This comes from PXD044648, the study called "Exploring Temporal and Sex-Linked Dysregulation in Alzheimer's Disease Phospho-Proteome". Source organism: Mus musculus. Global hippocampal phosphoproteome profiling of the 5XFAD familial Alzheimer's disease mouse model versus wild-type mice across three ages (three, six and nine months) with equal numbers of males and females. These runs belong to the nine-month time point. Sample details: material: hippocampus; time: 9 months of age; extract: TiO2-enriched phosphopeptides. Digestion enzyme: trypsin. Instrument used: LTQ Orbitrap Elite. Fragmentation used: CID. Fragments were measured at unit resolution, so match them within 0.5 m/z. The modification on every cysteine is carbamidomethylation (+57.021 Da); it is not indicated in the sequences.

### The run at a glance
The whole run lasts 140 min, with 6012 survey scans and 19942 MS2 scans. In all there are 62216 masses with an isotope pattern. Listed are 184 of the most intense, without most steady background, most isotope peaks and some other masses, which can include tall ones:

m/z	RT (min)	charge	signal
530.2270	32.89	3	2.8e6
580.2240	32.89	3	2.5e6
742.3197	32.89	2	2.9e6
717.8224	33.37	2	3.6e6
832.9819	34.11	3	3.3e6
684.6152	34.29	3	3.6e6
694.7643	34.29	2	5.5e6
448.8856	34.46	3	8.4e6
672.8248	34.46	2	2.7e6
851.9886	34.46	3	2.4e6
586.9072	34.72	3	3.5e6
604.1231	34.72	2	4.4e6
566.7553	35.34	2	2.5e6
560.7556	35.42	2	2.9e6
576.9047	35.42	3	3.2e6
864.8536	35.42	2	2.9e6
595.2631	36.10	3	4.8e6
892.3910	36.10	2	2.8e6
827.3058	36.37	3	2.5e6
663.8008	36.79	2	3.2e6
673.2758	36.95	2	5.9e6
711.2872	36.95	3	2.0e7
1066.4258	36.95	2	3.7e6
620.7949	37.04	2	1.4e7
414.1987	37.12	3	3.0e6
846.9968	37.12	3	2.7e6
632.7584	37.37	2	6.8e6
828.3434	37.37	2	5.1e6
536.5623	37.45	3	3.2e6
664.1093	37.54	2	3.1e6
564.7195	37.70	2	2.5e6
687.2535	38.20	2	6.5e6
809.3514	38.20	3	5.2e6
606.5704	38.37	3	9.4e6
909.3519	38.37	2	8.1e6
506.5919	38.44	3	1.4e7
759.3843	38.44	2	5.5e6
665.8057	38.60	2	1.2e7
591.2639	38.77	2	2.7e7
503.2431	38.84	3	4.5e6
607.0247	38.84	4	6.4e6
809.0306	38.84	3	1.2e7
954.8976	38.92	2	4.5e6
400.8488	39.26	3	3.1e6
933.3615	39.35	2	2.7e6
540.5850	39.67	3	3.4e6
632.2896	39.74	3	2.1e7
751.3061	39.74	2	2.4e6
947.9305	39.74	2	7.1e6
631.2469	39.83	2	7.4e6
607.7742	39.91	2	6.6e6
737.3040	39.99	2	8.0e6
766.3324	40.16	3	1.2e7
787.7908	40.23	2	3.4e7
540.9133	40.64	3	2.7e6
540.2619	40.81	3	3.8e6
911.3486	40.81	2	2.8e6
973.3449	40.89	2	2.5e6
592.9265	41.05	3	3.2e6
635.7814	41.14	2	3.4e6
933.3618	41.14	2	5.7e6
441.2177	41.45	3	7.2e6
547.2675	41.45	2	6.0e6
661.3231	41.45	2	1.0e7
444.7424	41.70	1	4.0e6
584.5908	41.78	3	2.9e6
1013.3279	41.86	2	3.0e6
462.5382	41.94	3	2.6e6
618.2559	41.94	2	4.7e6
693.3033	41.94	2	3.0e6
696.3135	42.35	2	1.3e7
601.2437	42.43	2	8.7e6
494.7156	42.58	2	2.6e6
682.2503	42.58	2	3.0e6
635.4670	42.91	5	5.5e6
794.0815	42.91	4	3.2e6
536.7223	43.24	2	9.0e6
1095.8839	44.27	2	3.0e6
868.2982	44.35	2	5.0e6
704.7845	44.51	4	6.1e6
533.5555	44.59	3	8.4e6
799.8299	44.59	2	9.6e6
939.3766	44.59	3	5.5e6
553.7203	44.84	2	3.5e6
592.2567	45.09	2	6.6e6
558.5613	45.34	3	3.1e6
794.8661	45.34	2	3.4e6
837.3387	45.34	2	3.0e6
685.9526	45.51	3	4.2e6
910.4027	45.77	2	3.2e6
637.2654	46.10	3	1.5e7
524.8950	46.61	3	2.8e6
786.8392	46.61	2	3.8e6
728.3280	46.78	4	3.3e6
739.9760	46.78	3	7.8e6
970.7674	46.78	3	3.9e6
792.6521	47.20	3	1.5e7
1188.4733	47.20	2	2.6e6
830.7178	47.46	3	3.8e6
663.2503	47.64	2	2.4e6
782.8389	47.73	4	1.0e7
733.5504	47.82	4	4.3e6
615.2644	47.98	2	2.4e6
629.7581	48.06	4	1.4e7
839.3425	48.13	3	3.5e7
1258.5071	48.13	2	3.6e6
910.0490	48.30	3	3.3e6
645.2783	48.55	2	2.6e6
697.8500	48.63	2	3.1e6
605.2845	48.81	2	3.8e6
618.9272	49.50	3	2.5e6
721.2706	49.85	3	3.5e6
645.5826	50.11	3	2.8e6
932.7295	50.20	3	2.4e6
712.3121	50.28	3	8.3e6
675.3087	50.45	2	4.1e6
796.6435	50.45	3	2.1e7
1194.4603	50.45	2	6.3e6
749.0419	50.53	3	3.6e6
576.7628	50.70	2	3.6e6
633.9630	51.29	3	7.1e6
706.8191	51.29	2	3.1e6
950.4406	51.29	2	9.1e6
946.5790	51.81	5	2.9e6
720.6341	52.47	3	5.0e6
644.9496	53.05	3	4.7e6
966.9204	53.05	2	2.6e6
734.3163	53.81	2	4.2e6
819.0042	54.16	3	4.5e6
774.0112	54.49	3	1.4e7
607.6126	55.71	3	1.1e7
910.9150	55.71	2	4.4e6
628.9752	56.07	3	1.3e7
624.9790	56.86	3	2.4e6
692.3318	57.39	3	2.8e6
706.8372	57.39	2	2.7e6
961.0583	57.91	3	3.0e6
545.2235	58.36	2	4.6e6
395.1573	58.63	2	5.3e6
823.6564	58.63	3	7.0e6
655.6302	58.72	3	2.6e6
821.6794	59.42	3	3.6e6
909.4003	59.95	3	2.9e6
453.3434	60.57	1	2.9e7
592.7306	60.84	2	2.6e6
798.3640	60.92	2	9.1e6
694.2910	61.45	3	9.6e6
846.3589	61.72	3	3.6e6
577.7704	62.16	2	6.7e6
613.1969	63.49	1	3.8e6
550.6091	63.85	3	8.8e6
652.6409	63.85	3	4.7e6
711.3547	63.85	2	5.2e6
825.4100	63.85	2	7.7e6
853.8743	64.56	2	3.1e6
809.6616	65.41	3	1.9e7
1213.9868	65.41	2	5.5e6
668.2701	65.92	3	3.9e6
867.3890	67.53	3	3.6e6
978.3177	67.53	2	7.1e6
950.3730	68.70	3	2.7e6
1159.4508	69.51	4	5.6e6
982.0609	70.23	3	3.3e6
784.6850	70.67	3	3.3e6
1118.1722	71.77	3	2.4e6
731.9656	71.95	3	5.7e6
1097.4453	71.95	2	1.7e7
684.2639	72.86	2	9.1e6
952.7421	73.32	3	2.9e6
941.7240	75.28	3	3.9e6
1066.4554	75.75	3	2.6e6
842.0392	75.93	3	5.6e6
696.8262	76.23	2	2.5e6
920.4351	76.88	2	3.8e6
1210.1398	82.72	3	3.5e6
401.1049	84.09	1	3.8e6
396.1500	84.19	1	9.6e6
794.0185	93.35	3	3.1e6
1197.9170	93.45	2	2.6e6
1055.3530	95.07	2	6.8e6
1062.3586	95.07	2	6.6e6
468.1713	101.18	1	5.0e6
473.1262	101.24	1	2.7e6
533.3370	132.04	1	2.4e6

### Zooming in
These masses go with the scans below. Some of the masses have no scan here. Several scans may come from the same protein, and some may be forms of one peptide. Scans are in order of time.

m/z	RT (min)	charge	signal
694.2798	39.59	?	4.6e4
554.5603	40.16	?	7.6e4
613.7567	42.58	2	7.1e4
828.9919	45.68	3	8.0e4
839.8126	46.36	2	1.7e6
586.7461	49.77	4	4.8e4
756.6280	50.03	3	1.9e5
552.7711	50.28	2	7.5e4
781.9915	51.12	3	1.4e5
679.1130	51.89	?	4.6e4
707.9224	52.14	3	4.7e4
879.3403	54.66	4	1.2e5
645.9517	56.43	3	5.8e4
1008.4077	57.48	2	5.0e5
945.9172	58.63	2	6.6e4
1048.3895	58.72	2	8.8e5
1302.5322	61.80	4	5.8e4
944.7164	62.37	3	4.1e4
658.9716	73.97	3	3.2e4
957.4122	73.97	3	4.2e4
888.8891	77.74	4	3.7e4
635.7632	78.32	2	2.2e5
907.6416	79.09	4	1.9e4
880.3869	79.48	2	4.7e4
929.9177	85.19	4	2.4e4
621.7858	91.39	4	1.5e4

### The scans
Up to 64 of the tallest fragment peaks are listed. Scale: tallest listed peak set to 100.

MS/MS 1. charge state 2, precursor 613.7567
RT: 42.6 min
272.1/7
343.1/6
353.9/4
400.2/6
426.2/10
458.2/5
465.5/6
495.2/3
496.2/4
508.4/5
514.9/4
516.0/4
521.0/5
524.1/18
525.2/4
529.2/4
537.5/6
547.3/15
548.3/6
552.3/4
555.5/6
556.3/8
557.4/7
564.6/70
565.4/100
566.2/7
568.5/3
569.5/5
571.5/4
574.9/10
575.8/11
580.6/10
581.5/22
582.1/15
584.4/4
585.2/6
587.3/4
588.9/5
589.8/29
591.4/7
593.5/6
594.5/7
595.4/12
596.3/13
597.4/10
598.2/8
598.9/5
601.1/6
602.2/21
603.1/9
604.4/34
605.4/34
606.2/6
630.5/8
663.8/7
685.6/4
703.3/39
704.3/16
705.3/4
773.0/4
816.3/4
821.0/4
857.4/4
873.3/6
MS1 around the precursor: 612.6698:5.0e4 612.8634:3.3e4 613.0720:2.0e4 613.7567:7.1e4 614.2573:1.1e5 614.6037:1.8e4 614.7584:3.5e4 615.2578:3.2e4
Fragment annotation: 272.1 y2 +PR | 343.1 y3 +A | 458.2 y4 +D | 529.2 y5 +A | 703.3 y7 +SS | 353.9 b3 +S(+79.97)DA | 524.1 b5 +GI | 426.2 b5-H3PO4 | 857.4 b10-H3PO4 | 496.2 a5 | 564.6 prec-H3PO4++ | 604.4 prec-H2O++ | 525.2 b5 M+1 | 704.3 y7 M+1
Match: S(+79.97)DAGISSADAPR
Certainty: very strong

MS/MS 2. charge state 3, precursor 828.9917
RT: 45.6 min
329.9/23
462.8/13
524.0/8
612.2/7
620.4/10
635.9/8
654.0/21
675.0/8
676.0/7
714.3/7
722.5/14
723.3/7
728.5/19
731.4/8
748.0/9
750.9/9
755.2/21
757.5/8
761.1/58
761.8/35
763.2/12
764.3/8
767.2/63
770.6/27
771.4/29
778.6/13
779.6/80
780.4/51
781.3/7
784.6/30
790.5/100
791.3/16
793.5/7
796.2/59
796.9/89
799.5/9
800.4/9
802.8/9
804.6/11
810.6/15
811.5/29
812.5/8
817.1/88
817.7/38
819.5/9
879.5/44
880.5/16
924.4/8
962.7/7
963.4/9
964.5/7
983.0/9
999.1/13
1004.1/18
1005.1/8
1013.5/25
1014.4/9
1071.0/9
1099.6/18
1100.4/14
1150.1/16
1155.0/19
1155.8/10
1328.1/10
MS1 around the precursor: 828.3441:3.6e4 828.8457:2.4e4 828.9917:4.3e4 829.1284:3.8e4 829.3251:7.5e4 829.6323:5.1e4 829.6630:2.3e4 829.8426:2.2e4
Fragment annotation: 924.4 y8 | 462.8 y8++ | 722.5 y13++ | 750.9 y14++ +G | 879.5 y16++ +PC | 962.7 y17++ +S(+79.97) | 1013.5 y18++ +T | 1071.0 y19++ +D | 1099.6 y20++ +G | 1150.1 y21++ +T | 767.2 y21+++
Match: VSTGDTS(+79.97)PCGTEDSSPASPMHER
Certainty: strong
Other contenders: VSTGDT(+79.97)SPCGTEDSSPASPMHER, very weak
Localization is not certain.

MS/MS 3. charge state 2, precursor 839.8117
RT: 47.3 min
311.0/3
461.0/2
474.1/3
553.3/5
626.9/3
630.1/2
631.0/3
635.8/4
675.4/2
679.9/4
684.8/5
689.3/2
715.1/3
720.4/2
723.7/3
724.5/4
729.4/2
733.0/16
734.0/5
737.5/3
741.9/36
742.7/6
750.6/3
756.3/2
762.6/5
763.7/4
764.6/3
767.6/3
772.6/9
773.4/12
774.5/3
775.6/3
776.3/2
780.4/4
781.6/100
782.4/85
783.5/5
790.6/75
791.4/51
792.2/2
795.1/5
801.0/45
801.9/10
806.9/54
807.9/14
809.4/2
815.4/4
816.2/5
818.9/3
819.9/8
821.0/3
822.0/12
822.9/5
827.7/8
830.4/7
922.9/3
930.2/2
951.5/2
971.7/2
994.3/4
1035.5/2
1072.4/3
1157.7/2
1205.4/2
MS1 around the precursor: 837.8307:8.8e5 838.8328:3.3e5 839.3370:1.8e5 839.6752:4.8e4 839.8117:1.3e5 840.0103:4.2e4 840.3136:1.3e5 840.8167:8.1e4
Fragment annotation: 553.3 y5 | 720.4 y6 +S(+79.97) | 951.5 y9 +GSS | 311.0 b2 +FY | 474.1 b3 +Y | 630.1 b5-H3PO4 | 790.6 prec-H3PO4++
Match: FYYS(+79.97)SGSSS(+79.97)PTHAK
Certainty: very weak
Other contenders: FYYSS(+79.97)GSSS(+79.97)PTHAK, very weak; FYYSSGSS(+79.97)S(+79.97)PTHAK, very weak
Localization is not certain.

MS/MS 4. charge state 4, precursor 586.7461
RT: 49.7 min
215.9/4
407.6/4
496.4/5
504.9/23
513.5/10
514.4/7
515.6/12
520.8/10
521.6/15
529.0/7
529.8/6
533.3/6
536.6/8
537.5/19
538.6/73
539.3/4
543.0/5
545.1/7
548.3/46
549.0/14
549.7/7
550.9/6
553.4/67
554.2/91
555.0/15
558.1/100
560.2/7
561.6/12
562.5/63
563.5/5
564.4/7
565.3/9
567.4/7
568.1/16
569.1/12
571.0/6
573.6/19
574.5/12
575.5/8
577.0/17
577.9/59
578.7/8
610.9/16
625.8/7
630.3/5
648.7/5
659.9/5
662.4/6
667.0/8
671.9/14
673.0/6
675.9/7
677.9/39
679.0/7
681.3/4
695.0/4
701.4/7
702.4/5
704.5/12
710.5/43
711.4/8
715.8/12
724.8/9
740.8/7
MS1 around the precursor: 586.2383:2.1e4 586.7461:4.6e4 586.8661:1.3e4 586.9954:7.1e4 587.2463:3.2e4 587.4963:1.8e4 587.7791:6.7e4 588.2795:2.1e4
Fragment annotation: 701.4 y6 | 504.9 y9++ +LGH | 610.9 y11++ +PD | 515.6 y13+++ +RS(+79.97) | 710.5 y18+++ | 577.9 b15+++ | 568.1 b5-NH3 | 513.5 y4 or b9-H3PO4++
Match: TNS(+79.97)SDSERS(+79.97)PDLGHSTQIPR
Certainty: very weak
Other contenders: T(+79.97)NSSDSERS(+79.97)PDLGHSTQIPR, very weak; TNSS(+79.97)DSERS(+79.97)PDLGHSTQIPR, very weak; TNS(+79.97)SDS(+79.97)ERSPDLGHSTQIPR, very weak
Localization is not certain.

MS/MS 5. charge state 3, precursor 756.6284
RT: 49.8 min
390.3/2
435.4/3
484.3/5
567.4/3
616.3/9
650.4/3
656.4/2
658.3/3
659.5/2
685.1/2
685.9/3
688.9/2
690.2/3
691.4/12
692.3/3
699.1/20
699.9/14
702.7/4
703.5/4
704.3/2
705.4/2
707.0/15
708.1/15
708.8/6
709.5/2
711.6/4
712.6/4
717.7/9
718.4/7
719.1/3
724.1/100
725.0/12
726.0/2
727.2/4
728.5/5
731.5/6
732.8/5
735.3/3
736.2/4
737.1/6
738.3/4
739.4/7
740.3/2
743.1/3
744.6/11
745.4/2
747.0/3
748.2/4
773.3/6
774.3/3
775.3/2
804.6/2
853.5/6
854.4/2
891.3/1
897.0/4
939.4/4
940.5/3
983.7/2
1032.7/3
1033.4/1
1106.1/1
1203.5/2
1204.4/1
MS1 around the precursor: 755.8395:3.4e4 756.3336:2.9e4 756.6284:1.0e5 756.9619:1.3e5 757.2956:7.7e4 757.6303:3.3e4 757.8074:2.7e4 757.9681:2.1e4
Fragment annotation: 703.5 y6 | 616.3 y10++ | 748.2 y12++ +PS(+79.97) | 897.0 y15++ +SPI | 773.3 b8 | 939.4 b10-H3PO4 | 1203.5 b12-H3PO4 | 724.1 prec-H3PO4+++ | 1204.4 b12-H3PO4 M+1
Match: M(+15.99)GPSSSPIPS(+79.97)PS(+79.97)PS(+79.97)PTDSKR
Certainty: strong
Other contenders: M(+15.99)GPSSSPIPS(+79.97)PS(+79.97)PSPTDS(+79.97)KR, very weak
Localization is not certain.

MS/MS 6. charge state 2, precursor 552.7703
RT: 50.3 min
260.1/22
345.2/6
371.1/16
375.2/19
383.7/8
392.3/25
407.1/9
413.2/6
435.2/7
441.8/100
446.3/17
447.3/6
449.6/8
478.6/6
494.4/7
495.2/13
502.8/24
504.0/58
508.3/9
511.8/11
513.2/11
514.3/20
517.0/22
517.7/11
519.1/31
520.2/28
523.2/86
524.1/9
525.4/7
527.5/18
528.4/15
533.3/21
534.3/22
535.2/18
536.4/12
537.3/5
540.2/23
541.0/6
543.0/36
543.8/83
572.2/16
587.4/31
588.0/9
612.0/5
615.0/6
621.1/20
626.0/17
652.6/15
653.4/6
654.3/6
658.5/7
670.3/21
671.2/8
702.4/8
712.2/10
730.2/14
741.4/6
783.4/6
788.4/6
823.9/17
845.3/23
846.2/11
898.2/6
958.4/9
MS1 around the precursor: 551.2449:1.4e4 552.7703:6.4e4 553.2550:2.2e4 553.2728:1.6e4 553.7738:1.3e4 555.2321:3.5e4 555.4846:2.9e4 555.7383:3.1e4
Fragment annotation: 375.2 y3 +DLK | 504.0 y4 +E | 730.2 b6 | 958.4 b8 +DL | 712.2 b6-H2O | 260.1 y2 or b2 | 845.3 b7 or y7 | 543.8 prec-H2O++
Match: MQNINEDLK
Certainty: very weak
Other contenders: DVGYHGSEIK, very weak
Another sequence also explains some of the peaks.

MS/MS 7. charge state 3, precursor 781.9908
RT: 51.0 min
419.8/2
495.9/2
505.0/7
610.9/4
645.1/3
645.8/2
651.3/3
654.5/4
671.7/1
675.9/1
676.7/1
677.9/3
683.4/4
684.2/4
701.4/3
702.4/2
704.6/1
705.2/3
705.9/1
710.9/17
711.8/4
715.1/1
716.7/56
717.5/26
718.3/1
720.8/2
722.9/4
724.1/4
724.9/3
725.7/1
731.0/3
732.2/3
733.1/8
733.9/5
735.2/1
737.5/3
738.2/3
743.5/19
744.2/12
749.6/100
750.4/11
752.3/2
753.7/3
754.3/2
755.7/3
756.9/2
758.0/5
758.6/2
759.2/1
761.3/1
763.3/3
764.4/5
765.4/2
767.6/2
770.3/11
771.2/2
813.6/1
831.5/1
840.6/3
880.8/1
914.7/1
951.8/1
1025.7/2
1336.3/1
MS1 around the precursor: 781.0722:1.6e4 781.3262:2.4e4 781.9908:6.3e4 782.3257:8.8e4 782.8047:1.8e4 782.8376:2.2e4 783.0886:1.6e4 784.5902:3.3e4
Fragment annotation: 701.4 y6 | 505.0 y9++ +LGH | 610.9 y11++ +PD | 753.7 b13++ | 683.4 y6-H2O | 705.2 b13-H3PO4++ | 716.7 b12-H2O++ or b12-NH3++ | 749.6 prec-H3PO4+++ | 702.4 y6 M+1
Match: T(+79.97)NSSDSERS(+79.97)PDLGHSTQIPR
Certainty: very weak
Other contenders: TNS(+79.97)SDSERS(+79.97)PDLGHSTQIPR, very weak; TNSS(+79.97)DSERS(+79.97)PDLGHSTQIPR, very weak; T(+79.97)NSS(+79.97)DSERSPDLGHSTQIPR, very weak
Localization is not certain.

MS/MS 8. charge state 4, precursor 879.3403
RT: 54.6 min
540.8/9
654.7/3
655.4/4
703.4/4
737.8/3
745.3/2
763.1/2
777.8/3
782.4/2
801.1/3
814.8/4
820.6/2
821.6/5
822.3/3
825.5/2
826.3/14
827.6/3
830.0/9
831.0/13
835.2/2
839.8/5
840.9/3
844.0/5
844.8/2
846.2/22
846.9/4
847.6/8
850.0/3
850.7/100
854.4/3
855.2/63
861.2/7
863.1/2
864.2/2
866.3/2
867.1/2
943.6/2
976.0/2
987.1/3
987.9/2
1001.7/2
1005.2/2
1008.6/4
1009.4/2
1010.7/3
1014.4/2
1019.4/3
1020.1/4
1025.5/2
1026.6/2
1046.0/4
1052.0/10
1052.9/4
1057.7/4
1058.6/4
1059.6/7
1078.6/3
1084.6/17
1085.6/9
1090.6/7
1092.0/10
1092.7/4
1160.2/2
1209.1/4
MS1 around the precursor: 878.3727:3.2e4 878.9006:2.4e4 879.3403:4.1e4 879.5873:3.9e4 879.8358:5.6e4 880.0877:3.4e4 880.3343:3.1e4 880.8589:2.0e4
Fragment annotation: 540.8 y9++ | 850.7 b23+++ | 1084.6 b29-H2O+++ | 855.2 prec-H3PO4++++
Match: EGEAAGGDHETES(+79.97)TS(+79.97)DKETDIDDRYGDLDAR
Certainty: very weak
Other contenders: EGEAAGGDHET(+79.97)ESTS(+79.97)DKETDIDDRYGDLDAR, very weak; EGEAAGGDHET(+79.97)ES(+79.97)TSDKETDIDDRYGDLDAR, very weak; EGEAAGGDHETES(+79.97)T(+79.97)SDKETDIDDRYGDLDAR, very weak
Localization is not certain.

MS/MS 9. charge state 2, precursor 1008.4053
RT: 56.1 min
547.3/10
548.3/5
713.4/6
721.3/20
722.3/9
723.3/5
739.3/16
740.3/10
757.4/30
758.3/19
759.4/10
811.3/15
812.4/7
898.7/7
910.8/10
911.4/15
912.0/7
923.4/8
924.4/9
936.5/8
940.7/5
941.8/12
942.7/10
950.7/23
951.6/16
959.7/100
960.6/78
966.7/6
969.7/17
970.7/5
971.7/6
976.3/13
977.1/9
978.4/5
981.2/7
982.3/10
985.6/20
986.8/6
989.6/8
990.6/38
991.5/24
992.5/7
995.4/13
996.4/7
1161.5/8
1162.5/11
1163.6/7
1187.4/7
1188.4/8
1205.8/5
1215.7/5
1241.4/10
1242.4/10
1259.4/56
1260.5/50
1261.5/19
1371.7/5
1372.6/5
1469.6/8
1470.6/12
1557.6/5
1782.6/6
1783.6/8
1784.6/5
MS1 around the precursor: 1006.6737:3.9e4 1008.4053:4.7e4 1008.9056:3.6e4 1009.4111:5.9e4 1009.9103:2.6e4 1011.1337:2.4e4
Fragment annotation: 811.3 y7 | 978.4 y8 +S(+79.97) | 1162.5 y10 +SP | 1259.4 y11 +P | 1372.6 y12 +I | 757.4 b8 | 1782.6 b17 | 713.4 y7-H3PO4 | 1161.5 y11-H3PO4 | 1241.4 y11-H2O | 1242.4 y11-NH3 | 739.3 b8-H2O | 923.4 b10-H2O | 1187.4 b12-H2O | 547.3 b6 or y5 | 959.7 prec-H3PO4++ | 740.3 b8-H2O M+1 | 758.3 b8 M+1 | 812.4 y7 M+1 | 1163.6 y10 M+1 | 1260.5 y11 M+1 | 1783.6 b17 M+1
Match: MGPSSSPIPSPS(+79.97)PS(+79.97)PTDSK
Certainty: weak
Other contenders: MGPSSSPIPS(+79.97)PSPS(+79.97)PTDSK, very weak; MGPSSSPIPS(+79.97)PSPSPTDS(+79.97)K, very weak; MGPSSSPIPSPS(+79.97)PSPTDS(+79.97)K, very weak
Localization is not certain.

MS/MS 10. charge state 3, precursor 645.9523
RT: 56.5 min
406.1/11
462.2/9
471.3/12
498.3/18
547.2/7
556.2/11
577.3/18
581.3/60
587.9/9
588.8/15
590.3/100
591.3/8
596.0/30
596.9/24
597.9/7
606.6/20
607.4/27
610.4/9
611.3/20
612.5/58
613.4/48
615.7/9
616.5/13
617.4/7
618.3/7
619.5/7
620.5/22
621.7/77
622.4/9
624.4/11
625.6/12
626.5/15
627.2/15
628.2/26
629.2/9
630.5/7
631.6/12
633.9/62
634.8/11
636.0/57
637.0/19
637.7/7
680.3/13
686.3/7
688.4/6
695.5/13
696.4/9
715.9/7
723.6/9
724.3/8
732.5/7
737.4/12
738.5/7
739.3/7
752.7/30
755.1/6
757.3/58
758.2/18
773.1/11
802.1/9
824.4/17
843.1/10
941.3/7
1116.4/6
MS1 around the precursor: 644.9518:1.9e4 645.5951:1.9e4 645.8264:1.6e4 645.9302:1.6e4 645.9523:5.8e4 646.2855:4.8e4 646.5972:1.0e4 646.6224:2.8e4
Fragment annotation: 406.1 y7++ | 498.3 y9++ +PS | 590.3 y11++ +PS | 757.3 b8 | 941.3 b10 +PS | 471.3 b10++ | 843.1 b17-H2O++ | 695.5 y13++ or b14++ | 758.2 b8 M+1
Match: MGPSSSPIPSPSPS(+79.97)PTDSK
Certainty: weak
Other contenders: MGPSSSPIPSPSPSPTDS(+79.97)K, very weak; MGPSSSPIPSPS(+79.97)PSPTDSK, very weak; MGPSSSPIPSPSPSPT(+79.97)DSK, very weak
Localization is not certain.

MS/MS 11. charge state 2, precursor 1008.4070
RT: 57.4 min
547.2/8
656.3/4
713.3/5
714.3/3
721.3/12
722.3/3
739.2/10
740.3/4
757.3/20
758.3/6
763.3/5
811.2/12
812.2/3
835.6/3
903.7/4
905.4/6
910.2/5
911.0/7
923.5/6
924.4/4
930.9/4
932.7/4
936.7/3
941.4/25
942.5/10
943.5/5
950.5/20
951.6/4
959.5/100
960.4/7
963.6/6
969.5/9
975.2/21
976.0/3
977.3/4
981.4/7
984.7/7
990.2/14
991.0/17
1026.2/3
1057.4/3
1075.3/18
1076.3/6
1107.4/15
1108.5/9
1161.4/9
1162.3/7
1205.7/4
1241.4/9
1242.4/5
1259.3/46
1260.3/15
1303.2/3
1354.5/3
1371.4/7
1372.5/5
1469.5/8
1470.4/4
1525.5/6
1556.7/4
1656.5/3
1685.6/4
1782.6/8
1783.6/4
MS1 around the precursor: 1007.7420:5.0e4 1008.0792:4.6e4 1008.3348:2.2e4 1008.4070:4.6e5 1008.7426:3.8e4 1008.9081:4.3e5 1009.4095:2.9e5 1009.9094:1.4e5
Fragment annotation: 811.2 y7 | 1075.3 y9 +PS(+79.97) | 1259.3 y11 +PS | 757.3 b8 | 941.4 b10 +PS | 1782.6 b17 | 713.3 y7-H3PO4 | 977.3 y9-H3PO4 | 1057.4 y9-H2O | 1161.4 y11-H3PO4 | 1241.4 y11-H2O | 1354.5 y12-H2O | 739.2 b8-H2O | 1107.4 b12-H3PO4 | 959.5 prec-H3PO4++ | 740.3 b8-H2O M+1 | 758.3 b8 M+1 | 812.2 y7 M+1 | 942.5 b10 M+1 | 1076.3 y9 M+1 | 1108.5 b12-H3PO4 M+1 | 1260.3 y11 M+1 | 1783.6 b17 M+1
Match: MGPSSSPIPSPS(+79.97)PS(+79.97)PTDSK
Certainty: moderate
Other contenders: MGPSSSPIPSPS(+79.97)PSPTDS(+79.97)K, very weak; MGPSSSPIPSPS(+79.97)PSPT(+79.97)DSK, very weak
Localization is not certain.

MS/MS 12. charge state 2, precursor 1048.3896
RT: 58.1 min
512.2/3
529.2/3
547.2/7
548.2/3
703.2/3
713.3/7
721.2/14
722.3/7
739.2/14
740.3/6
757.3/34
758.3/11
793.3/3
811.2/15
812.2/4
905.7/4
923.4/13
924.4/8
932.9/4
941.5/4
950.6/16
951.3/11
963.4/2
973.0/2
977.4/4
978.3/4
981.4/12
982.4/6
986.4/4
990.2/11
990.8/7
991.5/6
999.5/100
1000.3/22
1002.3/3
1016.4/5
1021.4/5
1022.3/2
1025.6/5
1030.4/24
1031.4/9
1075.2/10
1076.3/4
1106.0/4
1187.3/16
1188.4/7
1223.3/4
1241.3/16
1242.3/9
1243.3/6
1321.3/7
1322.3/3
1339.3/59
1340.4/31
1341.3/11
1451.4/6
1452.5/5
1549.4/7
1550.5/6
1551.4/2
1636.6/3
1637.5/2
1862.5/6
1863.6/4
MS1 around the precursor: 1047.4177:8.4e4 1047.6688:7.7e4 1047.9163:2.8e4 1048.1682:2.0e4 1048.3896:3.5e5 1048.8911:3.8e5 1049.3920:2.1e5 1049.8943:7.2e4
Fragment annotation: 811.2 y7 | 1075.2 y9 +PS(+79.97) | 1242.3 y10 +S(+79.97) | 1339.3 y11 +P | 1636.6 y14 +SPI | 757.3 b8 | 1021.4 b10 +PS(+79.97) | 1862.5 b17 | 713.3 y7-H3PO4 | 793.3 y7-H2O | 977.4 y9-H3PO4 | 1241.3 y11-H3PO4 | 1321.3 y11-H2O | 739.2 b8-H2O | 923.4 b10-H3PO4 | 1187.3 b12-H3PO4 | 999.5 prec-H3PO4++ | 740.3 b8-H2O M+1 | 758.3 b8 M+1 | 812.2 y7 M+1 | 924.4 b10-H3PO4 M+1 | 1022.3 b10 M+1 | 1076.3 y9 M+1 | 1188.4 b12-H3PO4 M+1 | 1243.3 y10 M+1 | 1340.4 y11 M+1 | 1637.5 y14 M+1 | 1863.6 b17 M+1
Match: MGPSSSPIPS(+79.97)PS(+79.97)PS(+79.97)PTDSK
Certainty: weak
Other contenders: MGPSSSPIPS(+79.97)PS(+79.97)PSPTDS(+79.97)K, very weak; MGPSSSPIPS(+79.97)PS(+79.97)PSPT(+79.97)DSK, very weak
Localization is not certain.

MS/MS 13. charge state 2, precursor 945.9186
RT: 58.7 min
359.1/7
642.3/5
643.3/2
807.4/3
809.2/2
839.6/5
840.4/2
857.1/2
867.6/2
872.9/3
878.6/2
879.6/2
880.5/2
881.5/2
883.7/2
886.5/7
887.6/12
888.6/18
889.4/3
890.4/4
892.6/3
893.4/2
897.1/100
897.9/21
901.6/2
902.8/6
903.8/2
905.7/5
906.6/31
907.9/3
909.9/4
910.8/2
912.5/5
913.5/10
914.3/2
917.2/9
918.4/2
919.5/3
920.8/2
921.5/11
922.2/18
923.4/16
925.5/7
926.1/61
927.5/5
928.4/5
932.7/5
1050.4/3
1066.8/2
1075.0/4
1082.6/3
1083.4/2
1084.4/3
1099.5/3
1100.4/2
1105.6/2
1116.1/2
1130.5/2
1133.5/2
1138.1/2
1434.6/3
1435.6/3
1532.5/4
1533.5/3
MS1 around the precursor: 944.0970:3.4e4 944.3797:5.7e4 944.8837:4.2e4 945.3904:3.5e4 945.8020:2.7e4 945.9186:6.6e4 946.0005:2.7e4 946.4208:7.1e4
Fragment annotation: 359.1 y3 +PSR | 642.3 y6 +PAD | 809.2 y7 +S(+79.97) | 1084.4 y9 +FK | 888.6 y15++ | 807.4 b7 | 1082.6 b9 +FK | 1532.5 b13 | 919.5 y8-H2O | 1434.6 b13-H3PO4 | 897.1 prec-H3PO4++ | 643.3 y6 M+1 | 1435.6 b13-H3PO4 M+1 | 1533.5 b13 M+1
Match: DGKYDLDFKS(+79.97)PADPSR
Certainty: strong

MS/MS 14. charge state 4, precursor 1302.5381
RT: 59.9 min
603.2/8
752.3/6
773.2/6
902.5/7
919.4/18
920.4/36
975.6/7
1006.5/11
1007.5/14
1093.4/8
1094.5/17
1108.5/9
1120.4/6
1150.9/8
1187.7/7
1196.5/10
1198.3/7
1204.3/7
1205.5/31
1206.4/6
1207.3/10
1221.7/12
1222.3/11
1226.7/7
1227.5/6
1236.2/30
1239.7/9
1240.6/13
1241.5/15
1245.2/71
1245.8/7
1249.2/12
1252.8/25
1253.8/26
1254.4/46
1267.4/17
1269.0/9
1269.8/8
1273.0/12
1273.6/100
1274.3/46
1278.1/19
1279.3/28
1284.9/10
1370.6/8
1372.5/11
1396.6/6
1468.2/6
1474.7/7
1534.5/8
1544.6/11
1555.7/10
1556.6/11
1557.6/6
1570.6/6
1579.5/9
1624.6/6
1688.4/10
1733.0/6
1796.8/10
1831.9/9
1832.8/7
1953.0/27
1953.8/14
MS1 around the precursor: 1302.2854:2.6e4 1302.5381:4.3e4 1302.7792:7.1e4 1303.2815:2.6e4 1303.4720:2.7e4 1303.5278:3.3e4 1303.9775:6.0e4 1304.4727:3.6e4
Fragment annotation: nothing assigned
Match: unknown

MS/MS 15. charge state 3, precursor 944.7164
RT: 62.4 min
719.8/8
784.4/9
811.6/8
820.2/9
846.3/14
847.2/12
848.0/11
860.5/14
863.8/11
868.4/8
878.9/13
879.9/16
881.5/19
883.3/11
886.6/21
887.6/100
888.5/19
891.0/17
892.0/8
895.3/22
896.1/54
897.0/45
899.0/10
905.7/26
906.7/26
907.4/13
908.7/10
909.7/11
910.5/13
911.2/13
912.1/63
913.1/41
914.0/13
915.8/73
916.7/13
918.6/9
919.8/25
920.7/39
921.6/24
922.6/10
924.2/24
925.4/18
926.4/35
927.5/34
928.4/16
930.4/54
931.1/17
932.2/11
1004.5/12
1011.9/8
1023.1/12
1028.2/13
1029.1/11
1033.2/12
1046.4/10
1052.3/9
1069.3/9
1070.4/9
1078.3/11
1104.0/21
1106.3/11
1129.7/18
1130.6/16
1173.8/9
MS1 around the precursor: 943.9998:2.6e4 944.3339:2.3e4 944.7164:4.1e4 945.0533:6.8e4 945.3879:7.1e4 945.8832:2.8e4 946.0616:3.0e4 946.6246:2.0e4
Fragment annotation: nothing assigned
Match: no peptide assigned

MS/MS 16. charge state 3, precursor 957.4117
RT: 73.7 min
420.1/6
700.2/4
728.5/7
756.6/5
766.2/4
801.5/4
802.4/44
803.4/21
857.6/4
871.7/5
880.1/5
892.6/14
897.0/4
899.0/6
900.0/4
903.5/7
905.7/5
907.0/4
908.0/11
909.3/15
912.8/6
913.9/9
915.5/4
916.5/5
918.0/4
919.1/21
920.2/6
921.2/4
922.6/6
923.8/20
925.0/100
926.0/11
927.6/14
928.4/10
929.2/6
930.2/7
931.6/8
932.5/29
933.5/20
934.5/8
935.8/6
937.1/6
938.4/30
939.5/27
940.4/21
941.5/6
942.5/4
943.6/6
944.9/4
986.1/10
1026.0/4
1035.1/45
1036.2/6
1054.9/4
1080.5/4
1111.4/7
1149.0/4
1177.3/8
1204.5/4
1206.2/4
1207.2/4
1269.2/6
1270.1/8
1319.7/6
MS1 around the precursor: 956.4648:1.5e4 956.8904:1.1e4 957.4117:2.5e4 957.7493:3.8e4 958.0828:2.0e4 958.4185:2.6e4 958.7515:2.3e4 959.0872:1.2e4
Fragment annotation: 909.3 y7 | 1111.4 y9 +SD | 1035.1 y18++ | 802.4 b9 | 801.5 b16++ | 923.8 b19++ +SAS | 1080.5 b22-H3PO4++ | 1270.1 b25-H2O++ | 986.1 y18-H3PO4++ or y17++ | 925.0 prec-H3PO4+++ | 803.4 b9 M+1
Match: VPPGIGPAIPEEDTVESASDES(+79.97)LGES(+79.97)K
Certainty: very weak
Other contenders: VPPGIGPAIPEEDTVESAS(+79.97)DES(+79.97)LGESK, very weak; VPPGIGPAIPEEDTVES(+79.97)ASDES(+79.97)LGESK, very weak; VPPGIGPAIPEEDTVESAS(+79.97)DESLGES(+79.97)K, very weak
Localization is not certain.

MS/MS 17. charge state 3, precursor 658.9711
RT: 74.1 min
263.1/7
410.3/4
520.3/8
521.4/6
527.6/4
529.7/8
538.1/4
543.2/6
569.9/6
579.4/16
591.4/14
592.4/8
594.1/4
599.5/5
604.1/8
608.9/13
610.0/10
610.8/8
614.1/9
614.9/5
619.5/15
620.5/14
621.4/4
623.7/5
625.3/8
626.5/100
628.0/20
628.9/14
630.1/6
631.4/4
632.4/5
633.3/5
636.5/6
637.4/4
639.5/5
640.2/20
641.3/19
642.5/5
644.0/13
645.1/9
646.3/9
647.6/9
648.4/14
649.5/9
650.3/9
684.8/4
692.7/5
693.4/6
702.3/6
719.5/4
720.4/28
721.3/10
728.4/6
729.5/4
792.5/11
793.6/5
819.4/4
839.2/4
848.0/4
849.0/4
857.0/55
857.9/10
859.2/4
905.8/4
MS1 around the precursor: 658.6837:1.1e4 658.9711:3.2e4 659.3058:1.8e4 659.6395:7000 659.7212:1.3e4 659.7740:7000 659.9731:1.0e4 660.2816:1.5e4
Fragment annotation: 263.1 y2 +PF | 520.3 y4 +KE | 591.4 y5 +A | 720.4 y6 +E | 819.4 y7 +V | 543.2 y9++ +S(+79.97)V | 648.4 b6 | 728.4 b13++ | 792.5 b14++ +K | 857.0 b15++ +E | 619.5 b11-H2O++ | 644.0 b12-H3PO4++ | 529.7 b10-H3PO4++ or b9++ | 626.5 prec-H3PO4+++ | 721.3 y6 M+1
Match: SKDTTDELS(+79.97)VVEAKEPF
Certainty: strong

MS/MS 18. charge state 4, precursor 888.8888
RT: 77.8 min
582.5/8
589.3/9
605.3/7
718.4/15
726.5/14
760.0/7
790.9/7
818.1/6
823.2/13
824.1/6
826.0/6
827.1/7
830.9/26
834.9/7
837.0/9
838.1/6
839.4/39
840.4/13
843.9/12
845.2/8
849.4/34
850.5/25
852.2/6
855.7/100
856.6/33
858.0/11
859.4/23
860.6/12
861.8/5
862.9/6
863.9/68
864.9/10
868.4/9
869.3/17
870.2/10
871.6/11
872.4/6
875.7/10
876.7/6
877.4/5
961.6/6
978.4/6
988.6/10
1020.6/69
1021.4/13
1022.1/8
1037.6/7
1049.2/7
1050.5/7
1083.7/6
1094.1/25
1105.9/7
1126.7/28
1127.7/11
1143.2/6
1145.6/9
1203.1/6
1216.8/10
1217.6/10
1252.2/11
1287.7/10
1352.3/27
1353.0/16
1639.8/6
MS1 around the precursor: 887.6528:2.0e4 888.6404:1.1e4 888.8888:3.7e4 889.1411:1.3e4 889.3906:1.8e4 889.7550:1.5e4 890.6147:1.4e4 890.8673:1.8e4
Fragment annotation: 589.3 y5 | 718.4 y6 +E | 849.4 y7 +M | 978.4 y8 +E | 582.5 b6 | 839.4 b18++ | 1216.8 b24++ | 1252.2 b25++ +A | 1287.7 b26++ +A | 1352.3 b27++ +E | 1639.8 b32++ | 1143.2 b23-H2O++ | 1203.1 b25-H3PO4++ | 863.9 prec-H3PO4++++
Match: KLGGLLPAGGENGPEATDVS(+79.97)DEDEAAEMEDEAVR at M+1
Certainty: weak
Other contenders: KLGGLLPAGGEN(+0.98)GPEATDVS(+79.97)DEDEAAEMEDEAVR, very weak; KLGGLLPAGGENGPEAT(+79.97)DVSDEDEAAEMEDEAVR at M+1, very weak

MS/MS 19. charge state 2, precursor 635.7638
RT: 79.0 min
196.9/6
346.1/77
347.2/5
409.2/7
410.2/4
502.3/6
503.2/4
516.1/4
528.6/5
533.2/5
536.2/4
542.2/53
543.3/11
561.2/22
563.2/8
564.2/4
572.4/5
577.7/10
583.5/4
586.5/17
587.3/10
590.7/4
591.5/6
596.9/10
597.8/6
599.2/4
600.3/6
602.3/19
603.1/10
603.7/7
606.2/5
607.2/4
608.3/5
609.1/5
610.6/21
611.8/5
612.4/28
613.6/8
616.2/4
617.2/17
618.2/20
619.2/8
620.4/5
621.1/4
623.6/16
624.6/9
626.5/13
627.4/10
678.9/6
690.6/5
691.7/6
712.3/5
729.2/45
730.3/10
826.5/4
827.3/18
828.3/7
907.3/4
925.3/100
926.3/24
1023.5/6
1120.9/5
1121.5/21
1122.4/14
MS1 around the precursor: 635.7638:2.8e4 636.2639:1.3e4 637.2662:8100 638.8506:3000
Fragment annotation: 346.1 y3 +PVM | 542.2 y5 +PV | 729.2 b6 | 925.3 b8 +PV | 1121.5 b10 +PV | 827.3 b8-H3PO4 | 907.3 b8-H2O | 1023.5 b10-H3PO4 | 626.5 prec-H2O++ | 543.3 y5 M+1 | 730.3 b6 M+1 | 828.3 b8-H3PO4 M+1 | 926.3 b8 M+1 | 1122.4 b10 M+1
Match: S(+79.97)PTS(+79.97)PVPVPVM
Certainty: moderate
Other contenders: SPT(+79.97)S(+79.97)PVPVPVM, very weak; S(+79.97)PT(+79.97)SPVPVPVM, very weak
Localization is not certain.

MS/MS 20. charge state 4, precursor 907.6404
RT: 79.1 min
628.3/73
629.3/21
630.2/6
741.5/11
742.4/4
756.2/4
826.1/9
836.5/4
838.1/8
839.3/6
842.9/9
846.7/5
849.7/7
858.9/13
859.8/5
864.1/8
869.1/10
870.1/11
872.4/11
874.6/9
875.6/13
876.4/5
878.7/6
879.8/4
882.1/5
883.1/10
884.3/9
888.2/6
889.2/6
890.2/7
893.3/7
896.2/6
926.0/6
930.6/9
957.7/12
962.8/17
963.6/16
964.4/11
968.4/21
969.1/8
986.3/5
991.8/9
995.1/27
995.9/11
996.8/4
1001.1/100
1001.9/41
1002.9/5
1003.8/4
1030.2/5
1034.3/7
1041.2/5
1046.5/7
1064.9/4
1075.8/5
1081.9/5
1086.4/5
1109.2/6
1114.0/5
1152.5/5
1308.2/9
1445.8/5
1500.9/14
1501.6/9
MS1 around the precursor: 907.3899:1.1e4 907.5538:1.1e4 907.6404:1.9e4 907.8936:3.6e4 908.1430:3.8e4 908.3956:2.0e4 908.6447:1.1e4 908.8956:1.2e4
Fragment annotation: 628.3 y6 | 741.5 y7 +L | 858.9 y17++ | 872.4 b23+++ | 1500.9 b26++ +CLL | 1001.1 b26+++ | 836.5 y8-H2O | 930.6 b25-H3PO4+++ | 883.1 prec-H3PO4++++ | 742.4 y7 M+1
Match: RCKS(+79.97)DELQQQQGEEDGAGMEDAACLLPGADLR
Certainty: moderate

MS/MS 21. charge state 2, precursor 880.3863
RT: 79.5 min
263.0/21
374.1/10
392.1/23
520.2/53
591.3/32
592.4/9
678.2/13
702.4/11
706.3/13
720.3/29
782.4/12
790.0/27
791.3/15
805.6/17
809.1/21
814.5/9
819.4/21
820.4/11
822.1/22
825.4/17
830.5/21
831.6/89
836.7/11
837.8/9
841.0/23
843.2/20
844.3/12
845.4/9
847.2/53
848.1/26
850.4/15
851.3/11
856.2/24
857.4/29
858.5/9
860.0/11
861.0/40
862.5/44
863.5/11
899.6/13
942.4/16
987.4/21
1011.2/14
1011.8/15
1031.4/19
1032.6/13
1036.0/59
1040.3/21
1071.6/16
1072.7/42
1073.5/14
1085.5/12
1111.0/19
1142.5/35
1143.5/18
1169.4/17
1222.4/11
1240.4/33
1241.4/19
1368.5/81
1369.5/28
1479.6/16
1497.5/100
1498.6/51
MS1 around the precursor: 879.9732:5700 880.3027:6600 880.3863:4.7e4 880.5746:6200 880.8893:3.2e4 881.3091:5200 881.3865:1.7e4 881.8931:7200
Compared with scan 17, this peptide measures about 215.13 Da lighter. The peaks in common include that scan's y2, y4, y5, y6 and y7.
Fragment annotation: 263.0 y2 +PF | 392.1 y3 +E | 520.2 y4 +K | 591.3 y5 +A | 720.3 y6 +E | 819.4 y7 +V | 1085.5 y9 +S(+79.97)V | 1040.3 b9 | 1169.4 b10 +E | 1240.4 b11 +A | 1368.5 b12 +K | 1497.5 b13 +E | 374.1 y3-H2O | 702.4 y6-H2O | 987.4 y9-H3PO4 | 843.2 b8-H3PO4 | 942.4 b9-H3PO4 | 1142.5 b11-H3PO4 | 1222.4 b11-H2O | 1479.6 b13-H2O | 831.6 prec-H3PO4++ | 592.4 y5 M+1 | 820.4 y7 M+1 | 844.3 b8-H3PO4 M+1 | 1143.5 b11-H3PO4 M+1 | 1241.4 b11 M+1 | 1369.5 b12 M+1 | 1498.6 b13 M+1
Match: DTTDELS(+79.97)VVEAKEPF
Certainty: strong

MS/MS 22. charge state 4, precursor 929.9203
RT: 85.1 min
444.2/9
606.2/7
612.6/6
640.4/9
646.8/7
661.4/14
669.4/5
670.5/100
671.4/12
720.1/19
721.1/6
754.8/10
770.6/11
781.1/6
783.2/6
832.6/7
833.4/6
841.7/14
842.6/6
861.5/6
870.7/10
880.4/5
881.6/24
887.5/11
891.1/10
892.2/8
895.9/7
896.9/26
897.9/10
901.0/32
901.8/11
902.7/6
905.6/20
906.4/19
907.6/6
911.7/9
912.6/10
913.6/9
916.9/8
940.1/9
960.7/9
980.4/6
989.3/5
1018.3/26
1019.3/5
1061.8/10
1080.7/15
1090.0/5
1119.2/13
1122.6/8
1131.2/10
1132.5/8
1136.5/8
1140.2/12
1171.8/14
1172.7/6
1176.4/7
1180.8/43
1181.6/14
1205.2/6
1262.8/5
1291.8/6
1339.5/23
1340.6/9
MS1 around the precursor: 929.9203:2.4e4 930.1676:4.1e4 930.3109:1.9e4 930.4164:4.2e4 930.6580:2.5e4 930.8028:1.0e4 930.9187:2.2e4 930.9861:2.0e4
Fragment annotation: 887.5 y9 | 444.2 y9++ | 1339.5 y13 | 670.5 y13++ | 720.1 y14++ +V | 770.6 y15++ +T | 1018.3 y20++ | 1061.8 y21++ +S | 1119.2 y22++ +D | 1205.2 y24++ +GD | 1262.8 y25++ +D | 1136.5 b11 | 940.1 b19++ | 1140.2 b23++ | 960.7 y19-H2O++ | 881.6 b18-H2O++ | 891.1 b19-H3PO4++ | 980.4 b20-H2O++ | 1080.7 b22-H2O++ | 1131.2 b23-H2O++ | 1180.8 b24-H2O++ | 905.6 prec-H3PO4++++
Match: VGLVEDS(+79.97)PSTAGDGDDSPVVSLTVPSTS(+79.97)PPSSSGLSR
Certainty: weak
Other contenders: VGLVEDSPS(+79.97)TAGDGDDSPVVSLTVPSTS(+79.97)PPSSSGLSR, very weak; VGLVEDS(+79.97)PSTAGDGDDSPVVSLTVPS(+79.97)TSPPSSSGLSR, very weak; VGLVEDS(+79.97)PSTAGDGDDSPVVSLTVPST(+79.97)SPPSSSGLSR, very weak
Localization is not certain.

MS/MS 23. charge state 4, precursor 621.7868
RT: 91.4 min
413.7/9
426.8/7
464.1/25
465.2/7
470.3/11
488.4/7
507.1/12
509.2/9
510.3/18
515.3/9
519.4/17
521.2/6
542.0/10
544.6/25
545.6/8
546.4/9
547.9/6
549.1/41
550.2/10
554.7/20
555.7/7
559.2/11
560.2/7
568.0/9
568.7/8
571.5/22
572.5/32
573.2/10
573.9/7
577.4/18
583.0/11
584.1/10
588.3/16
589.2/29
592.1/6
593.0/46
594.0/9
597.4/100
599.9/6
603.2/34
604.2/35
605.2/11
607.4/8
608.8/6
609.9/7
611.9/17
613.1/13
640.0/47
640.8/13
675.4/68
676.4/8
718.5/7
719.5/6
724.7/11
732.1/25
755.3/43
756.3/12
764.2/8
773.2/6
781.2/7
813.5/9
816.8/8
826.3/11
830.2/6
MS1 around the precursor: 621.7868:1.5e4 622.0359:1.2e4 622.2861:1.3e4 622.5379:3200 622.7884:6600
Fragment annotation: 464.1 y4 | 755.3 y6 +YQ | 826.3 y7 +A | 640.0 y11++ | 675.4 y12++ +A | 732.1 y13++ +I | 813.5 y14++ +Y | 604.2 b10++ | 554.7 b10-H3PO4++ | 603.2 b11-H3PO4++ | 597.4 prec-H3PO4++++ | 465.2 y4 M+1 | 756.3 y6 M+1
Match: TFCGT(+79.97)PDYIAPEIIAYQPYGK
Certainty: moderate
Other contenders: T(+79.97)FCGTPDYIAPEIIAYQPYGK, very weak
Localization is not certain.

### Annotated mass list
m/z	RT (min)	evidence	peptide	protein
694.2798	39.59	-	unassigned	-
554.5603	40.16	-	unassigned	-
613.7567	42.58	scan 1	S(+79.97)DAGISSADAPR	Lingo1
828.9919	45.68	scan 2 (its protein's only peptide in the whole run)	VSTGDTS(+79.97)PCGTEDSSPASPMHER (site uncertain)	Uncharacterized protein KIAA0930 homolog (Q3UE31) (rests on one peptide)
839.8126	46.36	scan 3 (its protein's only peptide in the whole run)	FYYS(+79.97)SGSSS(+79.97)PTHAK (only a guess)	Cldn11, if the peptide is right (rests on one peptide)
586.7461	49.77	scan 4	TNS(+79.97)SDSERS(+79.97)PDLGHSTQIPR (only a guess)	Pacs1, if the peptide is right
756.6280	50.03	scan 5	M(+15.99)GPSSSPIPS(+79.97)PS(+79.97)PS(+79.97)PTDSKR (site uncertain)	Prkcg
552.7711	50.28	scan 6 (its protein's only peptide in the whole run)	MQNINEDLK (only a guess)	Ascc3, if the peptide is right (rests on one peptide)
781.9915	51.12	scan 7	T(+79.97)NSSDSERS(+79.97)PDLGHSTQIPR (only a guess)	Pacs1, if the peptide is right
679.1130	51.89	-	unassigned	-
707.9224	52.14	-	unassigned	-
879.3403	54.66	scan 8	EGEAAGGDHETES(+79.97)TS(+79.97)DKETDIDDRYGDLDAR (only a guess)	Cds1, if the peptide is right
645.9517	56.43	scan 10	MGPSSSPIPSPSPS(+79.97)PTDSK (site uncertain)	Prkcg
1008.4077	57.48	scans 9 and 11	MGPSSSPIPSPS(+79.97)PS(+79.97)PTDSK (site uncertain)	Prkcg
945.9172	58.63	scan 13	DGKYDLDFKS(+79.97)PADPSR	Eno2
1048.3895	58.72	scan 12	MGPSSSPIPS(+79.97)PS(+79.97)PS(+79.97)PTDSK (site uncertain)	Prkcg
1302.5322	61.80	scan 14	unassigned	-
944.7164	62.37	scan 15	unassigned	-
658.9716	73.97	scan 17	SKDTTDELS(+79.97)VVEAKEPF	Gjc3
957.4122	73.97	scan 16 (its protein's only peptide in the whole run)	VPPGIGPAIPEEDTVESASDES(+79.97)LGES(+79.97)K (only a guess)	Dgkh, if the peptide is right (rests on one peptide)
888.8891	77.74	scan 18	KLGGLLPAGGENGPEATDVS(+79.97)DEDEAAEMEDEAVR at M+1 (modification uncertain)	Plcd1
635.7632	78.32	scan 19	S(+79.97)PTS(+79.97)PVPVPVM (site uncertain)	Prkcg
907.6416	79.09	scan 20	RCKS(+79.97)DELQQQQGEEDGAGMEDAACLLPGADLR (uncertain)	Tmcc2, if the peptide is right
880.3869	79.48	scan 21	DTTDELS(+79.97)VVEAKEPF	Gjc3
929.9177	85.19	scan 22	VGLVEDS(+79.97)PSTAGDGDDSPVVSLTVPSTS(+79.97)PPSSSGLSR (only a guess)	Pacs1, if the peptide is right
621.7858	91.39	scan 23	TFCGT(+79.97)PDYIAPEIIAYQPYGK (site uncertain)	Prkcg (or a close relative)

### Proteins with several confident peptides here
- Scans 5, 9, 10, 11, 12, 19 and 23: 4 peptides of Protein kinase C gamma type (Prkcg, P63318). These scans cover residues 317-336, 514-534 and 687-697 of its 697 residues. 1 of the peptides could also come from a close relative.
- Scans 17 and 21: 2 peptides of Gap junction gamma-3 protein (Gjc3, Q921C1). These scans cover residues 253-269 of its 269 residues.